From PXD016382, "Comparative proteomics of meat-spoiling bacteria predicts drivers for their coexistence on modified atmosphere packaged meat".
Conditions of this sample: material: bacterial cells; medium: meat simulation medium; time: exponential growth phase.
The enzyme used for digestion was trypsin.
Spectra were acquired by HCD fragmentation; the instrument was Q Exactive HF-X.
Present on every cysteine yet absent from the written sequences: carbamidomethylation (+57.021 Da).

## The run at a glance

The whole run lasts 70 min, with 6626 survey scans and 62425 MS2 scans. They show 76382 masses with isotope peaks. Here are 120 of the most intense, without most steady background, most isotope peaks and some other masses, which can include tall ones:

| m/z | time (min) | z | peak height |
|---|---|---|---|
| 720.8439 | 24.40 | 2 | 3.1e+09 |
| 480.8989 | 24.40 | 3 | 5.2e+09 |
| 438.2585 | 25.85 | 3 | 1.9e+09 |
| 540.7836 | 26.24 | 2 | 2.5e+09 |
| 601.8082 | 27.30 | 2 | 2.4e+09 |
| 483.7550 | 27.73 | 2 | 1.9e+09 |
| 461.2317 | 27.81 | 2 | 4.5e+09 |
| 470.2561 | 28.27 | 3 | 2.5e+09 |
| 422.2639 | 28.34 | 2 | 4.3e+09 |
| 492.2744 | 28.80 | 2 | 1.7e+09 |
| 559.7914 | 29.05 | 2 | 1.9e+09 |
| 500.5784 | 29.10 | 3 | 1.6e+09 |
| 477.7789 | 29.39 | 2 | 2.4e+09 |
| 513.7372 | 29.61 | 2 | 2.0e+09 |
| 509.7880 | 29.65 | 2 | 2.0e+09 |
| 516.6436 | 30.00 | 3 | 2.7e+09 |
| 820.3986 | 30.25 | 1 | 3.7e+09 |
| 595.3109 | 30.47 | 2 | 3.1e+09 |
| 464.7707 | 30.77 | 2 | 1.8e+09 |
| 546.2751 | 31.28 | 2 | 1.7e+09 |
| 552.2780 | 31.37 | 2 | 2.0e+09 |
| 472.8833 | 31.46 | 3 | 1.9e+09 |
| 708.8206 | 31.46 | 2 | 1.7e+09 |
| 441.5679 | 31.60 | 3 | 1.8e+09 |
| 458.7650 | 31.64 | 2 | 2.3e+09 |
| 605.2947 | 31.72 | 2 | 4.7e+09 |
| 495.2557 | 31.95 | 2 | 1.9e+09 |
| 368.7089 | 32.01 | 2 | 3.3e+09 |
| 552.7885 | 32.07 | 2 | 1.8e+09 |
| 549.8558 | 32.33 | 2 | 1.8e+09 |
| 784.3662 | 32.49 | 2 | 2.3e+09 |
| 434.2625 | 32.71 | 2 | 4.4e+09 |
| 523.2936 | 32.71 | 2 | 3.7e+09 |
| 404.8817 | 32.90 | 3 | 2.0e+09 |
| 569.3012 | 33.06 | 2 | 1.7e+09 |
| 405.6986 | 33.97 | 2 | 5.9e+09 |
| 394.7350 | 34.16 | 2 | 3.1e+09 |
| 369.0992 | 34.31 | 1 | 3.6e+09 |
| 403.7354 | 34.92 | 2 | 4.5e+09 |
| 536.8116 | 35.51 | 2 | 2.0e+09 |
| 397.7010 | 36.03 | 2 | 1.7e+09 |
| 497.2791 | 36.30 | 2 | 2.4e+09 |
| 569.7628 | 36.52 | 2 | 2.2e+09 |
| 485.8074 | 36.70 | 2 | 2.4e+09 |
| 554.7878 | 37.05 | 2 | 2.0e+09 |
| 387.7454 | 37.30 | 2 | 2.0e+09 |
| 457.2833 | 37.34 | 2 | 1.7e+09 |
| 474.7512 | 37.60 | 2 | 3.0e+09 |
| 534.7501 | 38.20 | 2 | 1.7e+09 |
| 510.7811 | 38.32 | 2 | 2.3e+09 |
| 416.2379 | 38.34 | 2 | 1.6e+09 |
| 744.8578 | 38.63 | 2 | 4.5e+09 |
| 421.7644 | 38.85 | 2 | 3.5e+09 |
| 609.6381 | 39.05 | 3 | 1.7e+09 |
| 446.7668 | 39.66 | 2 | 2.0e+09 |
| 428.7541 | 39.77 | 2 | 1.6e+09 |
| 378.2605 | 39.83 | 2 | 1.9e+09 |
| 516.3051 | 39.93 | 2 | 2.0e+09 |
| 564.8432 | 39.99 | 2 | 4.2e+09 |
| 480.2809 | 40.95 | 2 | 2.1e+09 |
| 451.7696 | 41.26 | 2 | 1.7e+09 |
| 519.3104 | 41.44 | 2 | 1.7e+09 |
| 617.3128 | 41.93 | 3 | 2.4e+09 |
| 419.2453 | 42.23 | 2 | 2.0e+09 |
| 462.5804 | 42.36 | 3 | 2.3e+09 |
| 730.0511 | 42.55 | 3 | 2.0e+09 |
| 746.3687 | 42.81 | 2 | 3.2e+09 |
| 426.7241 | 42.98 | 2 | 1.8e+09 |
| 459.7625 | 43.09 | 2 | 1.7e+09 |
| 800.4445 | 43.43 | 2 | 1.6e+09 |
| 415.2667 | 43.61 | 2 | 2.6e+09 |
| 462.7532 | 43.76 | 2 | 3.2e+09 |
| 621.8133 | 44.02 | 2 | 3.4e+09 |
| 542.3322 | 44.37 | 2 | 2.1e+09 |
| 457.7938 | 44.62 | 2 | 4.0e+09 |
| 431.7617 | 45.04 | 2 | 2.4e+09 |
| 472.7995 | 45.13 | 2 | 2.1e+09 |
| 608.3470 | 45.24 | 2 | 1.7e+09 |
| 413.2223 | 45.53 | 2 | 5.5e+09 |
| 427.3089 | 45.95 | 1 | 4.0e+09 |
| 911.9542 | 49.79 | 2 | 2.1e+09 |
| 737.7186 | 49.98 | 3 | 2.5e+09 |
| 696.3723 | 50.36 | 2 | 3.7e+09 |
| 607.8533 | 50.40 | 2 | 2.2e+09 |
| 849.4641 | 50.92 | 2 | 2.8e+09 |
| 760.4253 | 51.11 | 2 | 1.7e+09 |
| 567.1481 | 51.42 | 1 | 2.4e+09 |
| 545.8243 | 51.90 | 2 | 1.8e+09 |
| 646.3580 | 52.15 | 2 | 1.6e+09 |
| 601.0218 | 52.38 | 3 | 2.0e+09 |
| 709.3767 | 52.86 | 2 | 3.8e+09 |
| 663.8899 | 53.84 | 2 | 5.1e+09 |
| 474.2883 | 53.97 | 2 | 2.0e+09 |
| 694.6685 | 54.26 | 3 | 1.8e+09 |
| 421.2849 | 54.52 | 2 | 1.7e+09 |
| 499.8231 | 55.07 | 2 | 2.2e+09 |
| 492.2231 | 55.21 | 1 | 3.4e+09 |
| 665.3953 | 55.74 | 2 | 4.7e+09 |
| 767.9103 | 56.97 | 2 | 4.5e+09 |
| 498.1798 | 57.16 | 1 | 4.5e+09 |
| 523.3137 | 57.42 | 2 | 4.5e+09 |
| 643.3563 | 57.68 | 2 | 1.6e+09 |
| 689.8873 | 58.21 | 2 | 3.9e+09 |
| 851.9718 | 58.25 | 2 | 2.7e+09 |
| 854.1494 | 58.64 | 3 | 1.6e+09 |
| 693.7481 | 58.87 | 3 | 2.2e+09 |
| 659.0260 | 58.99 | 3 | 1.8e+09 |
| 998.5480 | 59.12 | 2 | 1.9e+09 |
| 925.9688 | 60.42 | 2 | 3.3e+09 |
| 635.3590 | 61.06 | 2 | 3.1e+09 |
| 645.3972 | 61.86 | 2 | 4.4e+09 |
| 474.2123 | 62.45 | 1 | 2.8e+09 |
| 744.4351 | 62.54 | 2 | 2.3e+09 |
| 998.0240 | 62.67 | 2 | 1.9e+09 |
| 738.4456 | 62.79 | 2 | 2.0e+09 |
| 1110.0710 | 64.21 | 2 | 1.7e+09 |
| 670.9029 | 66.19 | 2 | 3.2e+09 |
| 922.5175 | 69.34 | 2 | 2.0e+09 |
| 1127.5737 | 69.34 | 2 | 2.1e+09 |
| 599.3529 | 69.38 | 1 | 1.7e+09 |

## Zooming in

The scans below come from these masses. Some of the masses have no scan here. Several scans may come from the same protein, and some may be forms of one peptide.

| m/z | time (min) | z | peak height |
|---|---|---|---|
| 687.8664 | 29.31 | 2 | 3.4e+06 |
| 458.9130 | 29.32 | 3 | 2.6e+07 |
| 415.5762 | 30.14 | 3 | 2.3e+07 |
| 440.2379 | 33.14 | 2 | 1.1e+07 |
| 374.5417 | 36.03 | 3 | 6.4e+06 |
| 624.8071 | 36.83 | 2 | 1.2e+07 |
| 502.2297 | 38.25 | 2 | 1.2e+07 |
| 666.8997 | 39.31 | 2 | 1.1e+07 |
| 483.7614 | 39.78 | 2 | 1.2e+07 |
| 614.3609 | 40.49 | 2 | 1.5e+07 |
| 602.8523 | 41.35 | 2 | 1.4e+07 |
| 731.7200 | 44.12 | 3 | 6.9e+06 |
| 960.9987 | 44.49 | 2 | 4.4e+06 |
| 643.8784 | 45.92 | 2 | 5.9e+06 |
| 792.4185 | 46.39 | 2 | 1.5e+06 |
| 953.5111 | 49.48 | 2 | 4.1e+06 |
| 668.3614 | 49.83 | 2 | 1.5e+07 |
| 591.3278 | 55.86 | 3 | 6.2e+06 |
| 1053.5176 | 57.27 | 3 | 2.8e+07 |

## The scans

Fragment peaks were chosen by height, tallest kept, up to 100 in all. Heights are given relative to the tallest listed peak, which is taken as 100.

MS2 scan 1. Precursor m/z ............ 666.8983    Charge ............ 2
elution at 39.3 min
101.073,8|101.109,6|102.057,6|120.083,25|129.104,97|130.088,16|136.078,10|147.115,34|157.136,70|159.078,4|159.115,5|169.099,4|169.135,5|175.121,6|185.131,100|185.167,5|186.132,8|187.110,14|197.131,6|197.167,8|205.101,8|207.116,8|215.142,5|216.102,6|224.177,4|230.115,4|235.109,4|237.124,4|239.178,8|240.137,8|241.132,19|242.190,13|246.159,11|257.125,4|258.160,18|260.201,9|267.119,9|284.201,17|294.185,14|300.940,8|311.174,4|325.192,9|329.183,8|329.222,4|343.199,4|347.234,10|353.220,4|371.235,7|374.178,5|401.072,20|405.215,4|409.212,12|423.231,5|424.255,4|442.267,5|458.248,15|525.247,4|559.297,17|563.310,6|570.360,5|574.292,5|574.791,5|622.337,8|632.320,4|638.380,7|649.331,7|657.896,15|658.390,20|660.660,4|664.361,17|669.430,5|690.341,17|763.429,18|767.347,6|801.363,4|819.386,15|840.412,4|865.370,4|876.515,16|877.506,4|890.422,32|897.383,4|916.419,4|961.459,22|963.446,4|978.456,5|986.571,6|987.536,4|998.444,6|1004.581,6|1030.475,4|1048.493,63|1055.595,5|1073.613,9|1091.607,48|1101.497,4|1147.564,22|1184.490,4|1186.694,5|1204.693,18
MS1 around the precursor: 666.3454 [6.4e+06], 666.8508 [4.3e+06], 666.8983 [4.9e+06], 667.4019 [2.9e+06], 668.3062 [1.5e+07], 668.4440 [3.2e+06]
Peptide candidates: {"KLSQLVTSESLK": "confident"}
Protein: Penicillin-binding transpeptidase domain-containing protein (RAK27_00965, A0AAW9JLF4)
Ion assignments: imm. Q at 101.073; a1 at 101.109; imm. E at 102.057; y1-H2O at 129.104; y1-NH3 at 130.088; y1 at 147.115; b2-H2O at 224.177; b2 at 242.190; y2 at 260.201; b3 at 329.222; y3 at 347.234; y5 at 563.310; precursor-H2O²⁺ at 657.896; precursor-NH3²⁺ at 658.390; y6 at 664.361; y7 at 763.429; y8 at 876.515; b9 at 986.571; y9 at 1004.581; b10-H2O at 1055.595; y10 at 1091.607; b11 at 1186.694; y11 at 1204.693

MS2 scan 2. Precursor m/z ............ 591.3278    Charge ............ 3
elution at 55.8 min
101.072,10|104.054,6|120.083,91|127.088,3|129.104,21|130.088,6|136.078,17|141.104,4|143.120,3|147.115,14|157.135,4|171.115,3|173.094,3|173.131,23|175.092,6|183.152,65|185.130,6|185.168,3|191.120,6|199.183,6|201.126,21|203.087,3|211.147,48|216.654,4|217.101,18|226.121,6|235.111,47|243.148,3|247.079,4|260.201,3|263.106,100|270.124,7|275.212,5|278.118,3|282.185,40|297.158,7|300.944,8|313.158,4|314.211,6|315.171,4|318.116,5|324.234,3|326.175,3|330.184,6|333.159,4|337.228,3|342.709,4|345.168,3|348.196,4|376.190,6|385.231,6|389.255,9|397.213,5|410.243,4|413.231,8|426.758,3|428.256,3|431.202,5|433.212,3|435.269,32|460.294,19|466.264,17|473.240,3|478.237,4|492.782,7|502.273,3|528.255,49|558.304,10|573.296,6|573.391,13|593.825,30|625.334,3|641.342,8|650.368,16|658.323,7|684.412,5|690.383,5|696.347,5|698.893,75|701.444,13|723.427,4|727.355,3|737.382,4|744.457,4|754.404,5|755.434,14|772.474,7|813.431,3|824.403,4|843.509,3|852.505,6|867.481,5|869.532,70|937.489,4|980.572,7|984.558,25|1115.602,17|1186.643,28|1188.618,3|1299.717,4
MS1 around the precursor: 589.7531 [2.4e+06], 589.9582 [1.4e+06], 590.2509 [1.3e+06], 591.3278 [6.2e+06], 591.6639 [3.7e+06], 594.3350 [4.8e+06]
Peptide candidates: {"FDLPLAMDPAQIANKK": "confident"}
Protein: Penicillin-binding transpeptidase domain-containing protein (RAK27_00965, A0AAW9JLF4)
Ion assignments: imm. Q at 101.072; imm. M at 104.054; imm. F at 120.083; y1-H2O at 129.104; y1-NH3 at 130.088; y1 at 147.115; internal LA-CO at 157.135; internal AM-CO at 175.092; internal LP-CO at 183.152; internal LA at 185.130; internal AM at 203.087; internal LP at 211.147; a2 at 235.111; internal NK at 243.148; internal MD at 247.079; b2 at 263.106; y2 at 275.212; internal PLA at 282.185; internal PAQ at 297.158; internal AMD at 318.116; internal LPL at 324.234; internal DLP at 326.175; y6-NH3²⁺ at 342.709; a3 at 348.196; b3 at 376.190; y3 at 389.255; internal PAQI at 410.243; y8-NH3²⁺ at 426.758; internal LAMD at 431.202; y8²⁺ at 435.269; y4 at 460.294; y13³⁺ at 466.264; b4 at 473.240; y9²⁺ at 492.782; internal PLAMD at 528.255; y10²⁺ at 558.304; y11²⁺ at 593.825; y12²⁺ at 650.368; y6-NH3 at 684.412; y13-NH3²⁺ at 690.383; y13²⁺ at 698.893; y6 at 701.444; y14²⁺ at 755.434; y7 at 772.474; b15²⁺ at 813.431; y8-NH3 at 852.505; y8 at 869.532; y9 at 984.558; y10 at 1115.602; y11 at 1186.643; y12 at 1299.717

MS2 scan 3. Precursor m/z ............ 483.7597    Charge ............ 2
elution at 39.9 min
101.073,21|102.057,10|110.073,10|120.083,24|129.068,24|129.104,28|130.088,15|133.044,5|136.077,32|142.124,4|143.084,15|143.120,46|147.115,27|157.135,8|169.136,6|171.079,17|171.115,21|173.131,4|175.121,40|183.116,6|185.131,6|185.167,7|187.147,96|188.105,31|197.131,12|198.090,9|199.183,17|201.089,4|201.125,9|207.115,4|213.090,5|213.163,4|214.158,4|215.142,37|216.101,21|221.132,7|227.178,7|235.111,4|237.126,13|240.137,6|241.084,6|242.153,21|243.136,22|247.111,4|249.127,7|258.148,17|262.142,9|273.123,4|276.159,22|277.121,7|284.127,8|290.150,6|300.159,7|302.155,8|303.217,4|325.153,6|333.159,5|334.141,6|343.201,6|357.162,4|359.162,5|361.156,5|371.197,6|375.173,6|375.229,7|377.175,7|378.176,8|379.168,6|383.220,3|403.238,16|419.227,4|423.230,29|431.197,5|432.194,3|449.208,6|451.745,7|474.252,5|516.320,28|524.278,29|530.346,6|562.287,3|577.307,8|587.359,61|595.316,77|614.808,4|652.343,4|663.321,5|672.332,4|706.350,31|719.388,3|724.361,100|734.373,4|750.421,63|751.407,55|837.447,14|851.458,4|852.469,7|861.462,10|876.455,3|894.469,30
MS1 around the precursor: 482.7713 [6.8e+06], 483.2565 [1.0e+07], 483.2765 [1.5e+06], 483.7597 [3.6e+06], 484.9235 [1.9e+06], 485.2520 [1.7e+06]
Peptide candidates: {"AGLEATFEK isolated at M+1": "confident"}
Protein: Penicillin-binding transpeptidase domain-containing protein (RAK27_00965, A0AAW9JLF4)
Ion assignments: a2 at 101.073; imm. E at 102.057; imm. F at 120.083; b2 at 129.068; y1-H2O at 129.104; y1-NH3 at 130.088; y1 at 147.115; a3 at 214.158; b3 at 242.153; y2-H2O at 258.148; y2 at 276.159; internal GLE at 300.159; a4 at 343.201; b4 at 371.197; y7²⁺ at 419.227; y3 at 423.230; internal EATF at 449.208; precursor-H2O²⁺ at 474.252; y4 at 524.278; y5-H2O at 577.307; y5 at 595.316; y6-H2O at 706.350; y6 at 724.361; y7 at 837.447; y8-H2O at 876.455; y8 at 894.469

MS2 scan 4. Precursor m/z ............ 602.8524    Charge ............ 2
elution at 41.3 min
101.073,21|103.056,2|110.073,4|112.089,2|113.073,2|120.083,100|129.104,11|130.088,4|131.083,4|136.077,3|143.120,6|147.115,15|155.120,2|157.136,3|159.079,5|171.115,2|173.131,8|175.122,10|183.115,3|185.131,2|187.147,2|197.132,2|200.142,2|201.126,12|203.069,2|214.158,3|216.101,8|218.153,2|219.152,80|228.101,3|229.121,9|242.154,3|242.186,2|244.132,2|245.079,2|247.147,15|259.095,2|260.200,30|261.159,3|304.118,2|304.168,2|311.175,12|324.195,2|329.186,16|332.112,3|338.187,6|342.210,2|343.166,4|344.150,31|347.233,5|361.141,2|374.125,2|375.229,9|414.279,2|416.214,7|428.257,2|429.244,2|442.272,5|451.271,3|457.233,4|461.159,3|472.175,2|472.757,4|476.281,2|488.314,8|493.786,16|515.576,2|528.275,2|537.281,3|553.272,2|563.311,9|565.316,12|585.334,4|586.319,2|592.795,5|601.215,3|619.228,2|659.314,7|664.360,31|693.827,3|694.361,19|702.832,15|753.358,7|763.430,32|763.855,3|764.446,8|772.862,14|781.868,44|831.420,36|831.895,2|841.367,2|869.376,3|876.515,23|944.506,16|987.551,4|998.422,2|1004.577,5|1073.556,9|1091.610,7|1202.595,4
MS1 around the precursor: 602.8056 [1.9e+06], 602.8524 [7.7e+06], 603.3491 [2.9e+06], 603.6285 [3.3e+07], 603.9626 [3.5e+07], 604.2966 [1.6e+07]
Against scan 1, this peptide measures about 128.09 Da lighter. Recurring here: scan 1's y2, y3, y5, y6, y7, y8, y9 and y10. Shifted by that mass: that scan's b3 to 201.126 (b2 here).
Peptide candidates: {"LSQLVTSESLK": "confident"}
Protein: Penicillin-binding transpeptidase domain-containing protein (RAK27_00965, A0AAW9JLF4)
Ion assignments: imm. Q at 101.073; y1-H2O at 129.104; y1-NH3 at 130.088; y1 at 147.115; a2 at 173.131; b2-H2O at 183.115; b2 at 201.126; y2 at 260.200; internal SES at 304.118; b3-H2O at 311.175; b3 at 329.186; y3 at 347.233; a4 at 414.279; internal SQLV at 428.257; b4 at 442.272; y4 at 476.281; y9-H2O²⁺ at 493.786; y5 at 563.311; y6 at 664.360; y7 at 763.430; y8 at 876.515; y9-NH3 at 987.551; y9 at 1004.577; y10 at 1091.610
Another precursor seems to contribute: FVGTSDEELHENLYR (3+, m/z 603.63): y1 at 175.122; b2 at 247.147; b3 at 304.168; y2 at 338.187; y3 at 451.271; y4 at 565.316; y5 at 694.361; y6 at 831.420; y7 at 944.506; y8 at 1073.556; y9 at 1202.595

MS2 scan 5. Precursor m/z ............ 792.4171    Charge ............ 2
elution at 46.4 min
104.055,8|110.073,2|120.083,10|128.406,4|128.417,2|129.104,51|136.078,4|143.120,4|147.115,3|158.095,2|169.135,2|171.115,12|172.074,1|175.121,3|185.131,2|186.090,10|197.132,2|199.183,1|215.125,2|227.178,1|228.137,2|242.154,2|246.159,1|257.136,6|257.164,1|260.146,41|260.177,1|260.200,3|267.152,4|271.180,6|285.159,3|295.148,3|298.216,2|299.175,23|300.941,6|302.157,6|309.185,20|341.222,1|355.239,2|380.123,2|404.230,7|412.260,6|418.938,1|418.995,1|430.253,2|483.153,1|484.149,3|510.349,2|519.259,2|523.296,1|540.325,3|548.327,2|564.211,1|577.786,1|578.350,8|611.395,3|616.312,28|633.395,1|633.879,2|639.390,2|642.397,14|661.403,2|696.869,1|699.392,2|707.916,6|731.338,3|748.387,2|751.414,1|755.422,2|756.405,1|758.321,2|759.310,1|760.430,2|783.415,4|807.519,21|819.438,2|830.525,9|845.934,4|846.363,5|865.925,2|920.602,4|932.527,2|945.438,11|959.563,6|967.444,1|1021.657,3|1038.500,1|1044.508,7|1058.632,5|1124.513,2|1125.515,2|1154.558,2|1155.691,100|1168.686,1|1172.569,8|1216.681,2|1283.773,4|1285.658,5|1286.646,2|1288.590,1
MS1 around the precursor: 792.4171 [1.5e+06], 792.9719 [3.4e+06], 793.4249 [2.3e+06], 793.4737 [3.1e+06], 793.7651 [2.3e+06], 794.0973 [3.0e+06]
Peptide candidates: {"NALIQVVDDPN(+0.98)GTAR": "confident"}
Protein: Penicillin-binding transpeptidase domain-containing protein (RAK27_00965, A0AAW9JLF4)
Ion assignments: a2 at 158.095; y1 at 175.121; b2 at 186.090; y2 at 246.159; a3 at 271.180; internal ALI at 298.216; b3 at 299.175; internal IQV at 341.222; internal LIQ at 355.239; y4 at 404.230; b4 at 412.260; y5 at 519.259; b5-NH3 at 523.296; b5 at 540.325; y11-H2O²⁺ at 577.786; a6 at 611.395; y6 at 616.312; b6 at 639.390; y7 at 731.338; precursor-H2O²⁺ at 783.415; y8 at 846.363; y9 at 945.438; y10 at 1044.508; y11-H2O at 1154.558; y11 at 1172.569; y12 at 1285.658

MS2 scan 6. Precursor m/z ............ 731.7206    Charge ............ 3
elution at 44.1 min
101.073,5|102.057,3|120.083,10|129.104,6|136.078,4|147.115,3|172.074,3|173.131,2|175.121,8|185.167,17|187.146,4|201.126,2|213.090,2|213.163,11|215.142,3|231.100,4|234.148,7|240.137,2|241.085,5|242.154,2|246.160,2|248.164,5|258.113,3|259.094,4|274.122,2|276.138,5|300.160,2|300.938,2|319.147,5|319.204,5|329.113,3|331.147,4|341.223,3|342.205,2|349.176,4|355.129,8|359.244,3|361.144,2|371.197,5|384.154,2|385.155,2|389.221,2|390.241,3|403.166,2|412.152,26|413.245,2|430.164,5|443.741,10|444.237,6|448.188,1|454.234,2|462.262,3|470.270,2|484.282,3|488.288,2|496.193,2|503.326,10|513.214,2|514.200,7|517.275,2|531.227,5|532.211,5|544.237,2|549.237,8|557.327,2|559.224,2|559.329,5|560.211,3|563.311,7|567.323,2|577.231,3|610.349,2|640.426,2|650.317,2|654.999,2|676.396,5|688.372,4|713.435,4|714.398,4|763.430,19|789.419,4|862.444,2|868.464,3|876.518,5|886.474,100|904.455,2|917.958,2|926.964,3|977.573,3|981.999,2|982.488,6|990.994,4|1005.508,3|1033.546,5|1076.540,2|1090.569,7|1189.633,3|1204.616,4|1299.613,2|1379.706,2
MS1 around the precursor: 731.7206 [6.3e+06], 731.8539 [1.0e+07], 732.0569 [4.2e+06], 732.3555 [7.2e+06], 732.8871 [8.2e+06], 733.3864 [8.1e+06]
Peptide candidates: {"VLQESEKTDGETISLTIDSK": "confident"}
Protein: Penicillin-binding transpeptidase domain-containing protein (RAK27_00965, A0AAW9JLF4)
Ion assignments: imm. Q at 101.073; imm. E at 102.057; y1-H2O at 129.104; y1 at 147.115; a2 at 185.167; b2 at 213.163; y2 at 234.148; b3 at 341.223; y3 at 349.176; internal LQE at 371.197; y4 at 462.262; b4 at 470.270; y5 at 563.311; b12-H2O²⁺ at 650.317; y6 at 676.396; y7 at 763.430; y16²⁺ at 862.444; y8 at 876.518; y17-H2O²⁺ at 917.958; y17²⁺ at 926.964; y18-H2O²⁺ at 981.999; y18-NH3²⁺ at 982.488; y18²⁺ at 990.994; b12-H2O at 1299.613; y13 at 1379.706

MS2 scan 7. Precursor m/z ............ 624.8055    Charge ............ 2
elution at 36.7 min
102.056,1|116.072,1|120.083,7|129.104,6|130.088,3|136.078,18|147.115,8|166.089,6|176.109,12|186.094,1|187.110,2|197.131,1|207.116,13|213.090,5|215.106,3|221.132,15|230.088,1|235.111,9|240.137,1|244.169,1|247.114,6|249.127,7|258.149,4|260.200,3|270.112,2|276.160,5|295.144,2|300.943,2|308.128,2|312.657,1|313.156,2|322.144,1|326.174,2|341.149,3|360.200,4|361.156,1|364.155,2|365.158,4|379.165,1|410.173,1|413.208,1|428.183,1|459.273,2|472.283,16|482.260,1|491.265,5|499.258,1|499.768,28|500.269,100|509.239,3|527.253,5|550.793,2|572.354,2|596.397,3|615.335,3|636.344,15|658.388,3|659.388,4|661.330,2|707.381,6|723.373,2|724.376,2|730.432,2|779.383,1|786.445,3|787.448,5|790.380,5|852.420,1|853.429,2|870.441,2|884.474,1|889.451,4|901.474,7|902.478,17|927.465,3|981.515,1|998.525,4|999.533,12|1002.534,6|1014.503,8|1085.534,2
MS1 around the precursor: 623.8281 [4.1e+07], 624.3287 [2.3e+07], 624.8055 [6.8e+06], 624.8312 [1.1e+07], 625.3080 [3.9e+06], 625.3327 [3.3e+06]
Peptide candidates: {"YASGYAPGSTFK": "confident"}
Protein: Penicillin-binding transpeptidase domain-containing protein (RAK27_00965, A0AAW9JLF4)
Ion assignments: imm. F at 120.083; y1-H2O at 129.104; y1-NH3 at 130.088; imm. Y at 136.078; y1 at 147.115; a2 at 207.116; b2 at 235.111; internal SGY at 308.128; internal APGS at 313.156; b3 at 322.144; b4-H2O at 361.156; b4 at 379.165; y6 at 636.344; y7 at 707.381; y8-NH3 at 853.429; y8 at 870.441; y9 at 927.465; y10 at 1014.503; y11 at 1085.534

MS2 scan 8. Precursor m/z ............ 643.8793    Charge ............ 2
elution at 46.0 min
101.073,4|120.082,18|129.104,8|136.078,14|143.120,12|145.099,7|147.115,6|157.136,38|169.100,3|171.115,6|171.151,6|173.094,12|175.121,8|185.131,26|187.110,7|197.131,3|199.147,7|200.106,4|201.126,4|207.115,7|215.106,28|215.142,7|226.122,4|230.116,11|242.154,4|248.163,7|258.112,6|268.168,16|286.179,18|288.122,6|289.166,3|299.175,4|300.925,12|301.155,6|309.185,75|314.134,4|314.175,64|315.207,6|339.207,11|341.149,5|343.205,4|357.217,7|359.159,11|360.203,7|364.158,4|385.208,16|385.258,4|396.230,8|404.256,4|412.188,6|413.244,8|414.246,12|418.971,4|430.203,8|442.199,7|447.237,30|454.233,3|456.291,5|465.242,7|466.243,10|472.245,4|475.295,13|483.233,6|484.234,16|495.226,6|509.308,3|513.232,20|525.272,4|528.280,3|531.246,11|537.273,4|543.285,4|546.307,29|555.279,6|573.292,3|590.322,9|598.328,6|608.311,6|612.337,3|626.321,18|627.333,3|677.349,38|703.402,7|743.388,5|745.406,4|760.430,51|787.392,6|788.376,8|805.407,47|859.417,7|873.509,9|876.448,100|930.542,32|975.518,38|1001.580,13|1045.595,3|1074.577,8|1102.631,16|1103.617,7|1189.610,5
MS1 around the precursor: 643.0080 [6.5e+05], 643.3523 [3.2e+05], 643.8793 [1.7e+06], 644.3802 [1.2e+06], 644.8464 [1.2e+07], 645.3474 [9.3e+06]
Peptide candidates: {"AITAGIGLDAGVTK": "confident"}
Protein: Penicillin-binding transpeptidase domain-containing protein (RAK27_00965, A0AAW9JLF4)
Ion assignments: y1-H2O at 129.104; y1 at 147.115; a2 at 157.136; b2 at 185.131; internal TAG at 230.116; internal AGI at 242.154; y2 at 248.163; b3-H2O at 268.168; b3 at 286.179; internal AGIG at 299.175; b4-H2O at 339.207; y7-H2O²⁺ at 343.205; b4 at 357.217; b5-H2O at 396.230; y4 at 404.256; b5 at 414.246; y5 at 475.295; b6-H2O at 509.308; y6-NH3 at 573.292; y6 at 590.322; y7 at 703.402; y8 at 760.430; y9 at 873.509; y10 at 930.542; y11 at 1001.580; y12 at 1102.631
Another precursor seems to contribute: VDVVAQMVSANR (2+, m/z 644.85): y1 at 175.121; b2 at 215.106; y2 at 289.166; b3 at 314.175; y3 at 360.203; b4 at 413.244; y4 at 447.237; y5 at 546.307; y6 at 677.349; b7 at 743.388; y7 at 805.407; y8 at 876.448; y9 at 975.518; y11 at 1189.610

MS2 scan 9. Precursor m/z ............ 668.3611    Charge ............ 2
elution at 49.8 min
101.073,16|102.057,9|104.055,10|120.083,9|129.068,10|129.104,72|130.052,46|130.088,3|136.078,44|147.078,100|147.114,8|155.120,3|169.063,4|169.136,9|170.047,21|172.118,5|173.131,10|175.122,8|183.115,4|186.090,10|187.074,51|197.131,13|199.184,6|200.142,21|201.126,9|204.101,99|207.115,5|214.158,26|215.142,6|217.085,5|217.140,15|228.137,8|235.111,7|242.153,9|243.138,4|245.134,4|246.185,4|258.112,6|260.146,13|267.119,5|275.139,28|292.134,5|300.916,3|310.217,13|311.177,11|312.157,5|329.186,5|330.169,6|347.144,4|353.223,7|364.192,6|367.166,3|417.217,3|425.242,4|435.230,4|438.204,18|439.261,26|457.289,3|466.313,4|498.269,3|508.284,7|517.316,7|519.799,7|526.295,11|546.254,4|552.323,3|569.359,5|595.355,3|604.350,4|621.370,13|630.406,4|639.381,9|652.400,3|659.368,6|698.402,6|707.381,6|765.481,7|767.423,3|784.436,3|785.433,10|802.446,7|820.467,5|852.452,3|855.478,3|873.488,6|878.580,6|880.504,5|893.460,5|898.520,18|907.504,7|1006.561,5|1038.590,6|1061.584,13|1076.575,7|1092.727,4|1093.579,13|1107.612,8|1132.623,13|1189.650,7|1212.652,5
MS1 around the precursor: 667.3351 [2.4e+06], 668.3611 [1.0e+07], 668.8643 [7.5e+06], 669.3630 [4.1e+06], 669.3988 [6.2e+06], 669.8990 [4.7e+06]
Peptide candidates: {"MKPVLESIYAGQ": "confident"}
Protein: Penicillin-binding transpeptidase domain-containing protein (RAK27_00965, A0AAW9JLF4)
Ion assignments: imm. Q at 101.073; imm. E at 102.057; imm. M at 104.055; y1-H2O at 129.068; y1-NH3 at 130.052; imm. Y at 136.078; y1 at 147.078; internal PV-CO at 169.136; internal SI-CO at 173.131; internal SI-H2O at 183.115; y2-H2O at 186.090; y2-NH3 at 187.074; internal PV at 197.131; internal SI at 201.126; y2 at 204.101; internal YA-CO at 207.115; internal LE-CO at 215.142; internal ES at 217.085; internal YA at 235.111; internal LE at 243.138; y3-NH3 at 258.112; b2 at 260.146; y3 at 275.139; internal YAG at 292.134; internal PVL at 310.217; internal LES-H2O at 312.157; internal LES at 330.169; internal SIY at 364.192; internal SIYA at 435.230; y4 at 438.204; internal PVLE at 439.261; internal PVLES at 526.295; b5 at 569.359; internal PVLESI at 639.381; b6 at 698.402; b7-H2O at 767.423; b7 at 785.433; b8-H2O at 880.504; b8 at 898.520; b9 at 1061.584; y10 at 1076.575; b10 at 1132.623; b11 at 1189.650

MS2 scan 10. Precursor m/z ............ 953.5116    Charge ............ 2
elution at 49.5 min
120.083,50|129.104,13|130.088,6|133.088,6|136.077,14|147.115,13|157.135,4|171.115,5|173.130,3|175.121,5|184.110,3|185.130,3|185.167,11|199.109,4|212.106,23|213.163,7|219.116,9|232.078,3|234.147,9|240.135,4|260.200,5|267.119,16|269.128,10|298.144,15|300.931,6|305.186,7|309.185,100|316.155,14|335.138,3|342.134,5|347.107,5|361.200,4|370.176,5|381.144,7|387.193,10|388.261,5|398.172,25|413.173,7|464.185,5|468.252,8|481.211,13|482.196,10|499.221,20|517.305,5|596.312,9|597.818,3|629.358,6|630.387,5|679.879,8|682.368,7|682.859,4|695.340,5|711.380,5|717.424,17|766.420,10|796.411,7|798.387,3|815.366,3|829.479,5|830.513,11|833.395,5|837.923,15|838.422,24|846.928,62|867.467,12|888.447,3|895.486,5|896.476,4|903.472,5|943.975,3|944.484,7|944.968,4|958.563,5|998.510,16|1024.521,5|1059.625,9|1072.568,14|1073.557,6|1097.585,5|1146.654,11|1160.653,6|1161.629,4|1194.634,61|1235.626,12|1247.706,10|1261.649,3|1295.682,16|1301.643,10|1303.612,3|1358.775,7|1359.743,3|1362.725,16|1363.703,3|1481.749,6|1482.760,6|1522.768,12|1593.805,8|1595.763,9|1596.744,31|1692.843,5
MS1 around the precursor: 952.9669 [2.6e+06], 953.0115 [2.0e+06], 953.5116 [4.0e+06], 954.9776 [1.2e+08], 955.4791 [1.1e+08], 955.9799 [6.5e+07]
Peptide candidates: {"VLPNGETPVMTGIQYASK isolated at M+1": "confident"}
Protein: Penicillin-binding transpeptidase domain-containing protein (RAK27_00965, A0AAW9JLF4)
Ion assignments: y1-H2O at 129.104; y1-NH3 at 130.088; imm. Y at 136.077; y1 at 147.115; a2 at 185.167; b2 at 213.163; y2 at 234.147; internal PNG at 269.128; y3 at 305.186; internal PNGE at 398.172; y4 at 468.252; internal PNGET at 499.221; y5 at 596.312; y11²⁺ at 597.818; b7 at 711.380; y7 at 766.420; y16-H2O²⁺ at 837.923; y16-NH3²⁺ at 838.422; y16²⁺ at 846.928; y8 at 867.467; y17²⁺ at 903.472; precursor-NH3²⁺ at 944.484; y9 at 998.510; y10 at 1097.585; y11 at 1194.634; y12 at 1295.682; y14 at 1481.749; y14 M+1 at 1482.760; y16 at 1692.843

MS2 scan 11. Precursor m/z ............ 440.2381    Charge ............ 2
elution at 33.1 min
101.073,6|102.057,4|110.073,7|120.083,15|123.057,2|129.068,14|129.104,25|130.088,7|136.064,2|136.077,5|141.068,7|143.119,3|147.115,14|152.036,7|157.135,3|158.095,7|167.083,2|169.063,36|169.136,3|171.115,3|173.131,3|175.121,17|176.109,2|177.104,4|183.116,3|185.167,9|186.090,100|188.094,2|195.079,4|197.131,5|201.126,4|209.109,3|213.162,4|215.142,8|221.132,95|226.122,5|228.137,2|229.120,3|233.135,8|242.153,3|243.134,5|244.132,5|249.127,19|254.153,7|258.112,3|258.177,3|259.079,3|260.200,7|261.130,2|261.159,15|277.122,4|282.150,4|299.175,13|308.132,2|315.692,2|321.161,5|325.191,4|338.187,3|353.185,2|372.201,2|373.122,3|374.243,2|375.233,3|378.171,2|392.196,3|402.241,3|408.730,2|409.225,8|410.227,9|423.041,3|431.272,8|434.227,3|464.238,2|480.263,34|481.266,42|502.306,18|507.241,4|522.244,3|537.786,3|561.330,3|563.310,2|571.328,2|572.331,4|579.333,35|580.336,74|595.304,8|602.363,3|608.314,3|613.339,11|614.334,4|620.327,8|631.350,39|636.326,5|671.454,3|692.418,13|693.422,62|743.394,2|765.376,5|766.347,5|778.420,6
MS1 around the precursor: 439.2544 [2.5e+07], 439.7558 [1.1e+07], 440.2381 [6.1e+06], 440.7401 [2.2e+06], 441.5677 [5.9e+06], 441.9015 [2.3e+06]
Peptide candidates: {"TFEAGLNK": "confident"}
Protein: Penicillin-binding transpeptidase domain-containing protein (RAK27_00965, A0AAW9JLF4)
Ion assignments: imm. E at 102.057; imm. F at 120.083; y1-H2O at 129.104; y1-NH3 at 130.088; y1 at 147.115; a2 at 221.132; internal AGL at 242.153; y2-NH3 at 244.132; b2 at 249.127; internal EAG at 258.112; y2 at 261.159; y3 at 374.243; b3 at 378.171; y5 at 502.306; y6-H2O at 613.339; y6 at 631.350; y7 at 778.420

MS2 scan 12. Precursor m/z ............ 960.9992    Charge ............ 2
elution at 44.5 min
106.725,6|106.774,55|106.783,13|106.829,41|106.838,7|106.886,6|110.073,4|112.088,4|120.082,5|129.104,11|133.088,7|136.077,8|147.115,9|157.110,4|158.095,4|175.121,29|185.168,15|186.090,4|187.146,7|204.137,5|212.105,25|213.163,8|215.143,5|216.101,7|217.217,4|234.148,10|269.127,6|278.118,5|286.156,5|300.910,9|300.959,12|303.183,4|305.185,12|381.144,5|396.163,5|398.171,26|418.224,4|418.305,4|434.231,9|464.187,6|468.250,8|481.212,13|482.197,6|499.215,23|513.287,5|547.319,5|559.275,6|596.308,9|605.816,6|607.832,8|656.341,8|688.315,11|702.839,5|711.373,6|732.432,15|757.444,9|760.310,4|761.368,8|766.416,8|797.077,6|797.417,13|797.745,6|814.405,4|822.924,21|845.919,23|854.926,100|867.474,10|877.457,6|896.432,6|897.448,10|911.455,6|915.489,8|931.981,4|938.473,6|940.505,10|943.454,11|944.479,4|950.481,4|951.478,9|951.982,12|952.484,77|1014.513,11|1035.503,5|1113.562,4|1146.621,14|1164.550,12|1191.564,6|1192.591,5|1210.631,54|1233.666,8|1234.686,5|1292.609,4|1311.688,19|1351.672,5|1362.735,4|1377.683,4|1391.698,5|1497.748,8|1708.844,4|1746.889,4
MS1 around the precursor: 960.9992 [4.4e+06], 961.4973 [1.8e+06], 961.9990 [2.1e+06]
Peptide candidates: {"VLPNGETPVM(+15.99)TGIQYASK": "probable"}
Protein: Penicillin-binding transpeptidase domain-containing protein (RAK27_00965, A0AAW9JLF4)
Ion assignments: y1-H2O at 129.104; imm. Y at 136.077; y1 at 147.115; a2 at 185.168; b2 at 213.163; y2 at 234.148; internal PNG at 269.127; y3 at 305.185; internal PNGE at 398.171; y4 at 468.250; y5 at 596.308; y11²⁺ at 605.816; y12²⁺ at 656.341; b7 at 711.373; y7 at 766.416; y16-CH4SO²⁺ at 822.924; y16-H2O²⁺ at 845.919; y16²⁺ at 854.926; y8 at 867.474; y17²⁺ at 911.455; precursor-H2O²⁺ at 951.982; precursor-NH3²⁺ at 952.484; y9 at 1014.513; y10 at 1113.562; y11-CH4SO at 1146.621; y11 at 1210.631; y12 at 1311.688; y14 at 1497.748; y16 at 1708.844

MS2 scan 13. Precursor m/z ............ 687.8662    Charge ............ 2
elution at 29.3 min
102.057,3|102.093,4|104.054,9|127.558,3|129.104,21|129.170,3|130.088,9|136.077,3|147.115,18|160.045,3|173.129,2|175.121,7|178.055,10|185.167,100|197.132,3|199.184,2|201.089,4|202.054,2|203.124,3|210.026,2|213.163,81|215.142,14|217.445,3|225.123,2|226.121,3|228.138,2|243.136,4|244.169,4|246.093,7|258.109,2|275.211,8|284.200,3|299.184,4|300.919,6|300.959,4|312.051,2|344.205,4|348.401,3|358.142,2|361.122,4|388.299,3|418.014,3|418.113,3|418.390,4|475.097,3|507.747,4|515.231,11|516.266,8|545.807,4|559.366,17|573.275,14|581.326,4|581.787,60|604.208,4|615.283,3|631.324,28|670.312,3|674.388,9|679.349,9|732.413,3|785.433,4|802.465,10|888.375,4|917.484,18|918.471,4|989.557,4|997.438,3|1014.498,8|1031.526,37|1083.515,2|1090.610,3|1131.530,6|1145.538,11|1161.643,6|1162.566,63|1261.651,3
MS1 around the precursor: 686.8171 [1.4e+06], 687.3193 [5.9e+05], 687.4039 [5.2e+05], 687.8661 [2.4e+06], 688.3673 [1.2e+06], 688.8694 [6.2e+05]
Peptide candidates: {"IVMNDQDGNLKK": "confident"}
Protein: Penicillin-binding transpeptidase domain-containing protein (RAK27_00965, A0AAW9JLF4)
Ion assignments: imm. M at 104.054; y1-H2O at 129.104; y1-NH3 at 130.088; y1 at 147.115; a2 at 185.167; b2 at 213.163; internal NL at 228.138; internal MN at 246.093; y2 at 275.211; b3 at 344.205; internal NDQ at 358.142; internal MND at 361.122; y3 at 388.299; y9²⁺ at 516.266; y5 at 559.366; b5 at 573.275; y10²⁺ at 581.787; y11²⁺ at 631.324; y6 at 674.388; precursor-NH3²⁺ at 679.349; y7-NH3 at 785.433; y8 at 917.484; y9-NH3 at 1014.498; y9 at 1031.526; y10-NH3 at 1145.538; y10 at 1162.566

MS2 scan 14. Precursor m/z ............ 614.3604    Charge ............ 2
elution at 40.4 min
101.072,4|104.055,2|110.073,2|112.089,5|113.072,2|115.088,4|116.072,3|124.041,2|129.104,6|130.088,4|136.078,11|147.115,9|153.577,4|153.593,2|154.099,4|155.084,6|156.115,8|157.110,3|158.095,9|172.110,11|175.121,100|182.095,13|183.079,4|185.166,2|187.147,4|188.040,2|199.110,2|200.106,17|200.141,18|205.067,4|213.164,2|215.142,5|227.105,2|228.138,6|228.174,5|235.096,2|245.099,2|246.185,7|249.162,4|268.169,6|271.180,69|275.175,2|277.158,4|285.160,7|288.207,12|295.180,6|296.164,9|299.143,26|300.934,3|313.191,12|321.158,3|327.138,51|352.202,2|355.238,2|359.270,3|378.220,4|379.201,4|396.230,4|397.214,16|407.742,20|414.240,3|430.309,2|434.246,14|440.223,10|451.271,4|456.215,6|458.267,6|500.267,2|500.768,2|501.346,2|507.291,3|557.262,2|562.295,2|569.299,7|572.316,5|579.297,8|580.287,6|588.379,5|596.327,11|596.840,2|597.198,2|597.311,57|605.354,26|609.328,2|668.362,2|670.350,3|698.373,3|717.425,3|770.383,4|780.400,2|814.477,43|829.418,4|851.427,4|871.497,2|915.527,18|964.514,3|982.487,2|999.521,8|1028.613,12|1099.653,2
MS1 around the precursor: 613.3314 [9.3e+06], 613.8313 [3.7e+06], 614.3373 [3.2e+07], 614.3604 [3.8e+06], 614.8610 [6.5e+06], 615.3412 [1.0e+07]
Peptide candidates: {"QAITPESAAIVK": "confident"}
Protein: Penicillin-binding transpeptidase domain-containing protein (RAK27_00965, A0AAW9JLF4)
Ion assignments: a1 at 101.072; y1-H2O at 129.104; y1-NH3 at 130.088; y1 at 147.115; a2 at 172.110; b2-H2O at 182.095; b2-NH3 at 183.079; b2 at 200.106; y2-H2O at 228.174; y2 at 246.185; b3-H2O at 295.180; b3-NH3 at 296.164; b3 at 313.191; internal AAIV at 355.238; y3 at 359.270; b4-H2O at 396.230; b4-NH3 at 397.214; y8²⁺ at 407.742; b4 at 414.240; y4 at 430.309; internal PESAA at 456.215; y9²⁺ at 458.267; y5 at 501.346; internal PESAAI at 569.299; y6 at 588.379; precursor-H2O²⁺ at 605.354; y7 at 717.425; b8-H2O at 780.400; y8 at 814.477; y9 at 915.527; b10-H2O at 964.514; y10 at 1028.613; y11 at 1099.653

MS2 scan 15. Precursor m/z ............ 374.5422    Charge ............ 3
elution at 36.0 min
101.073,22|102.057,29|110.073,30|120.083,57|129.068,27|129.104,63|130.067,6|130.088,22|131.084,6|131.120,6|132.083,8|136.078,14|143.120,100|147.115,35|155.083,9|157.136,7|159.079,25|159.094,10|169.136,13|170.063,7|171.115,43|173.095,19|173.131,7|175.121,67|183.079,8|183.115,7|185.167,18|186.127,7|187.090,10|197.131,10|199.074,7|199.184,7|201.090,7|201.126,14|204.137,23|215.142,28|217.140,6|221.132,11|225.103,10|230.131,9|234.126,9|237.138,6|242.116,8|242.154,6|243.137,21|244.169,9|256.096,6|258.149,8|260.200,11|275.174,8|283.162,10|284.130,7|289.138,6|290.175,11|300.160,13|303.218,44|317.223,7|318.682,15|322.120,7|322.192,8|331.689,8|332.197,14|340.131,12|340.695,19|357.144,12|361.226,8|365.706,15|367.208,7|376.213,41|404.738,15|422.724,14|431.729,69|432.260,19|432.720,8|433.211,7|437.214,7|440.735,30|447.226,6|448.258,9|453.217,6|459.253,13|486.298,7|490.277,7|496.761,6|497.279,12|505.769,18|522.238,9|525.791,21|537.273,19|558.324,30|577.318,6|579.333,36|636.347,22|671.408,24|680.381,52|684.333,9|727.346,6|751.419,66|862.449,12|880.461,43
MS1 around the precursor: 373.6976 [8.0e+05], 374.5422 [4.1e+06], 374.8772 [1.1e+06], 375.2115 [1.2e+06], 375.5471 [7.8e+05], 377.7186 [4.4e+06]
Peptide candidates: {"AGLEATFEKR": "confident"}
Protein: Penicillin-binding transpeptidase domain-containing protein (RAK27_00965, A0AAW9JLF4)
Ion assignments: a2 at 101.073; imm. E at 102.057; imm. F at 120.083; b2 at 129.068; y1 at 175.121; b3 at 242.154; internal GLE at 300.160; y2 at 303.218; y5-H2O²⁺ at 331.689; y5²⁺ at 340.695; y6-H2O²⁺ at 367.208; y6²⁺ at 376.213; y7-H2O²⁺ at 431.729; y3 at 432.260; y7²⁺ at 440.735; y8²⁺ at 497.279; y9²⁺ at 525.791; y4 at 579.333; y5 at 680.381; y6 at 751.419; y7-H2O at 862.449; y7 at 880.461

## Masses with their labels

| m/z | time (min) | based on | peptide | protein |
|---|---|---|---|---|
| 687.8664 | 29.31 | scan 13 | IVMNDQDGNLKK | Penicillin-binding transpeptidase domain-containing protein (A0AAW9JLF4) |
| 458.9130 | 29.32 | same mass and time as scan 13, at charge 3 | IVMNDQDGNLKK | Penicillin-binding transpeptidase domain-containing protein (A0AAW9JLF4) |
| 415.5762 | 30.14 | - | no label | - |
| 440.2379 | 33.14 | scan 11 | TFEAGLNK | Penicillin-binding transpeptidase domain-containing protein (A0AAW9JLF4) |
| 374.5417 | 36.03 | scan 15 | AGLEATFEKR | Penicillin-binding transpeptidase domain-containing protein (A0AAW9JLF4) |
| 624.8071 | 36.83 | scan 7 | YASGYAPGSTFK | Penicillin-binding transpeptidase domain-containing protein (A0AAW9JLF4) |
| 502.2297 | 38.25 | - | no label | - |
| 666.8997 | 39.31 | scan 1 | KLSQLVTSESLK | Penicillin-binding transpeptidase domain-containing protein (A0AAW9JLF4) |
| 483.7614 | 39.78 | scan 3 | AGLEATFEK isolated at M+1 | Penicillin-binding transpeptidase domain-containing protein (A0AAW9JLF4) |
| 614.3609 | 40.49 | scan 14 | QAITPESAAIVK | Penicillin-binding transpeptidase domain-containing protein (A0AAW9JLF4) |
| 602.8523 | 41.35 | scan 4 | LSQLVTSESLK | Penicillin-binding transpeptidase domain-containing protein (A0AAW9JLF4) |
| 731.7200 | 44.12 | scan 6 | VLQESEKTDGETISLTIDSK | Penicillin-binding transpeptidase domain-containing protein (A0AAW9JLF4) |
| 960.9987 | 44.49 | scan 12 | VLPNGETPVM(+15.99)TGIQYASK | Penicillin-binding transpeptidase domain-containing protein (A0AAW9JLF4) |
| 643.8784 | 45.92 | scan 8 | AITAGIGLDAGVTK | Penicillin-binding transpeptidase domain-containing protein (A0AAW9JLF4) |
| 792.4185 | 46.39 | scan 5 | NALIQVVDDPN(+0.98)GTAR | Penicillin-binding transpeptidase domain-containing protein (A0AAW9JLF4) |
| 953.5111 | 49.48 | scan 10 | VLPNGETPVMTGIQYASK isolated at M+1 | Penicillin-binding transpeptidase domain-containing protein (A0AAW9JLF4) |
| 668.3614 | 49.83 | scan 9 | MKPVLESIYAGQ | Penicillin-binding transpeptidase domain-containing protein (A0AAW9JLF4) |
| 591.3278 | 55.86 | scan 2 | FDLPLAMDPAQIANKK | Penicillin-binding transpeptidase domain-containing protein (A0AAW9JLF4) |
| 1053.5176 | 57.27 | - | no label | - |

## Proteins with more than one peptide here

- Scans 1, 2, 3, 4, 5, 6, 7, 8, 9, 10, 11, 12, 13, 14 and 15: 14 peptides of Penicillin-binding transpeptidase domain-containing protein (RAK27_00965, A0AAW9JLF4). These scans cover residues 62-73, 243-260, 301-310, 319-350, 414-439, 496-503, 510-525, 579-605 and 665-676 of its 676 residues.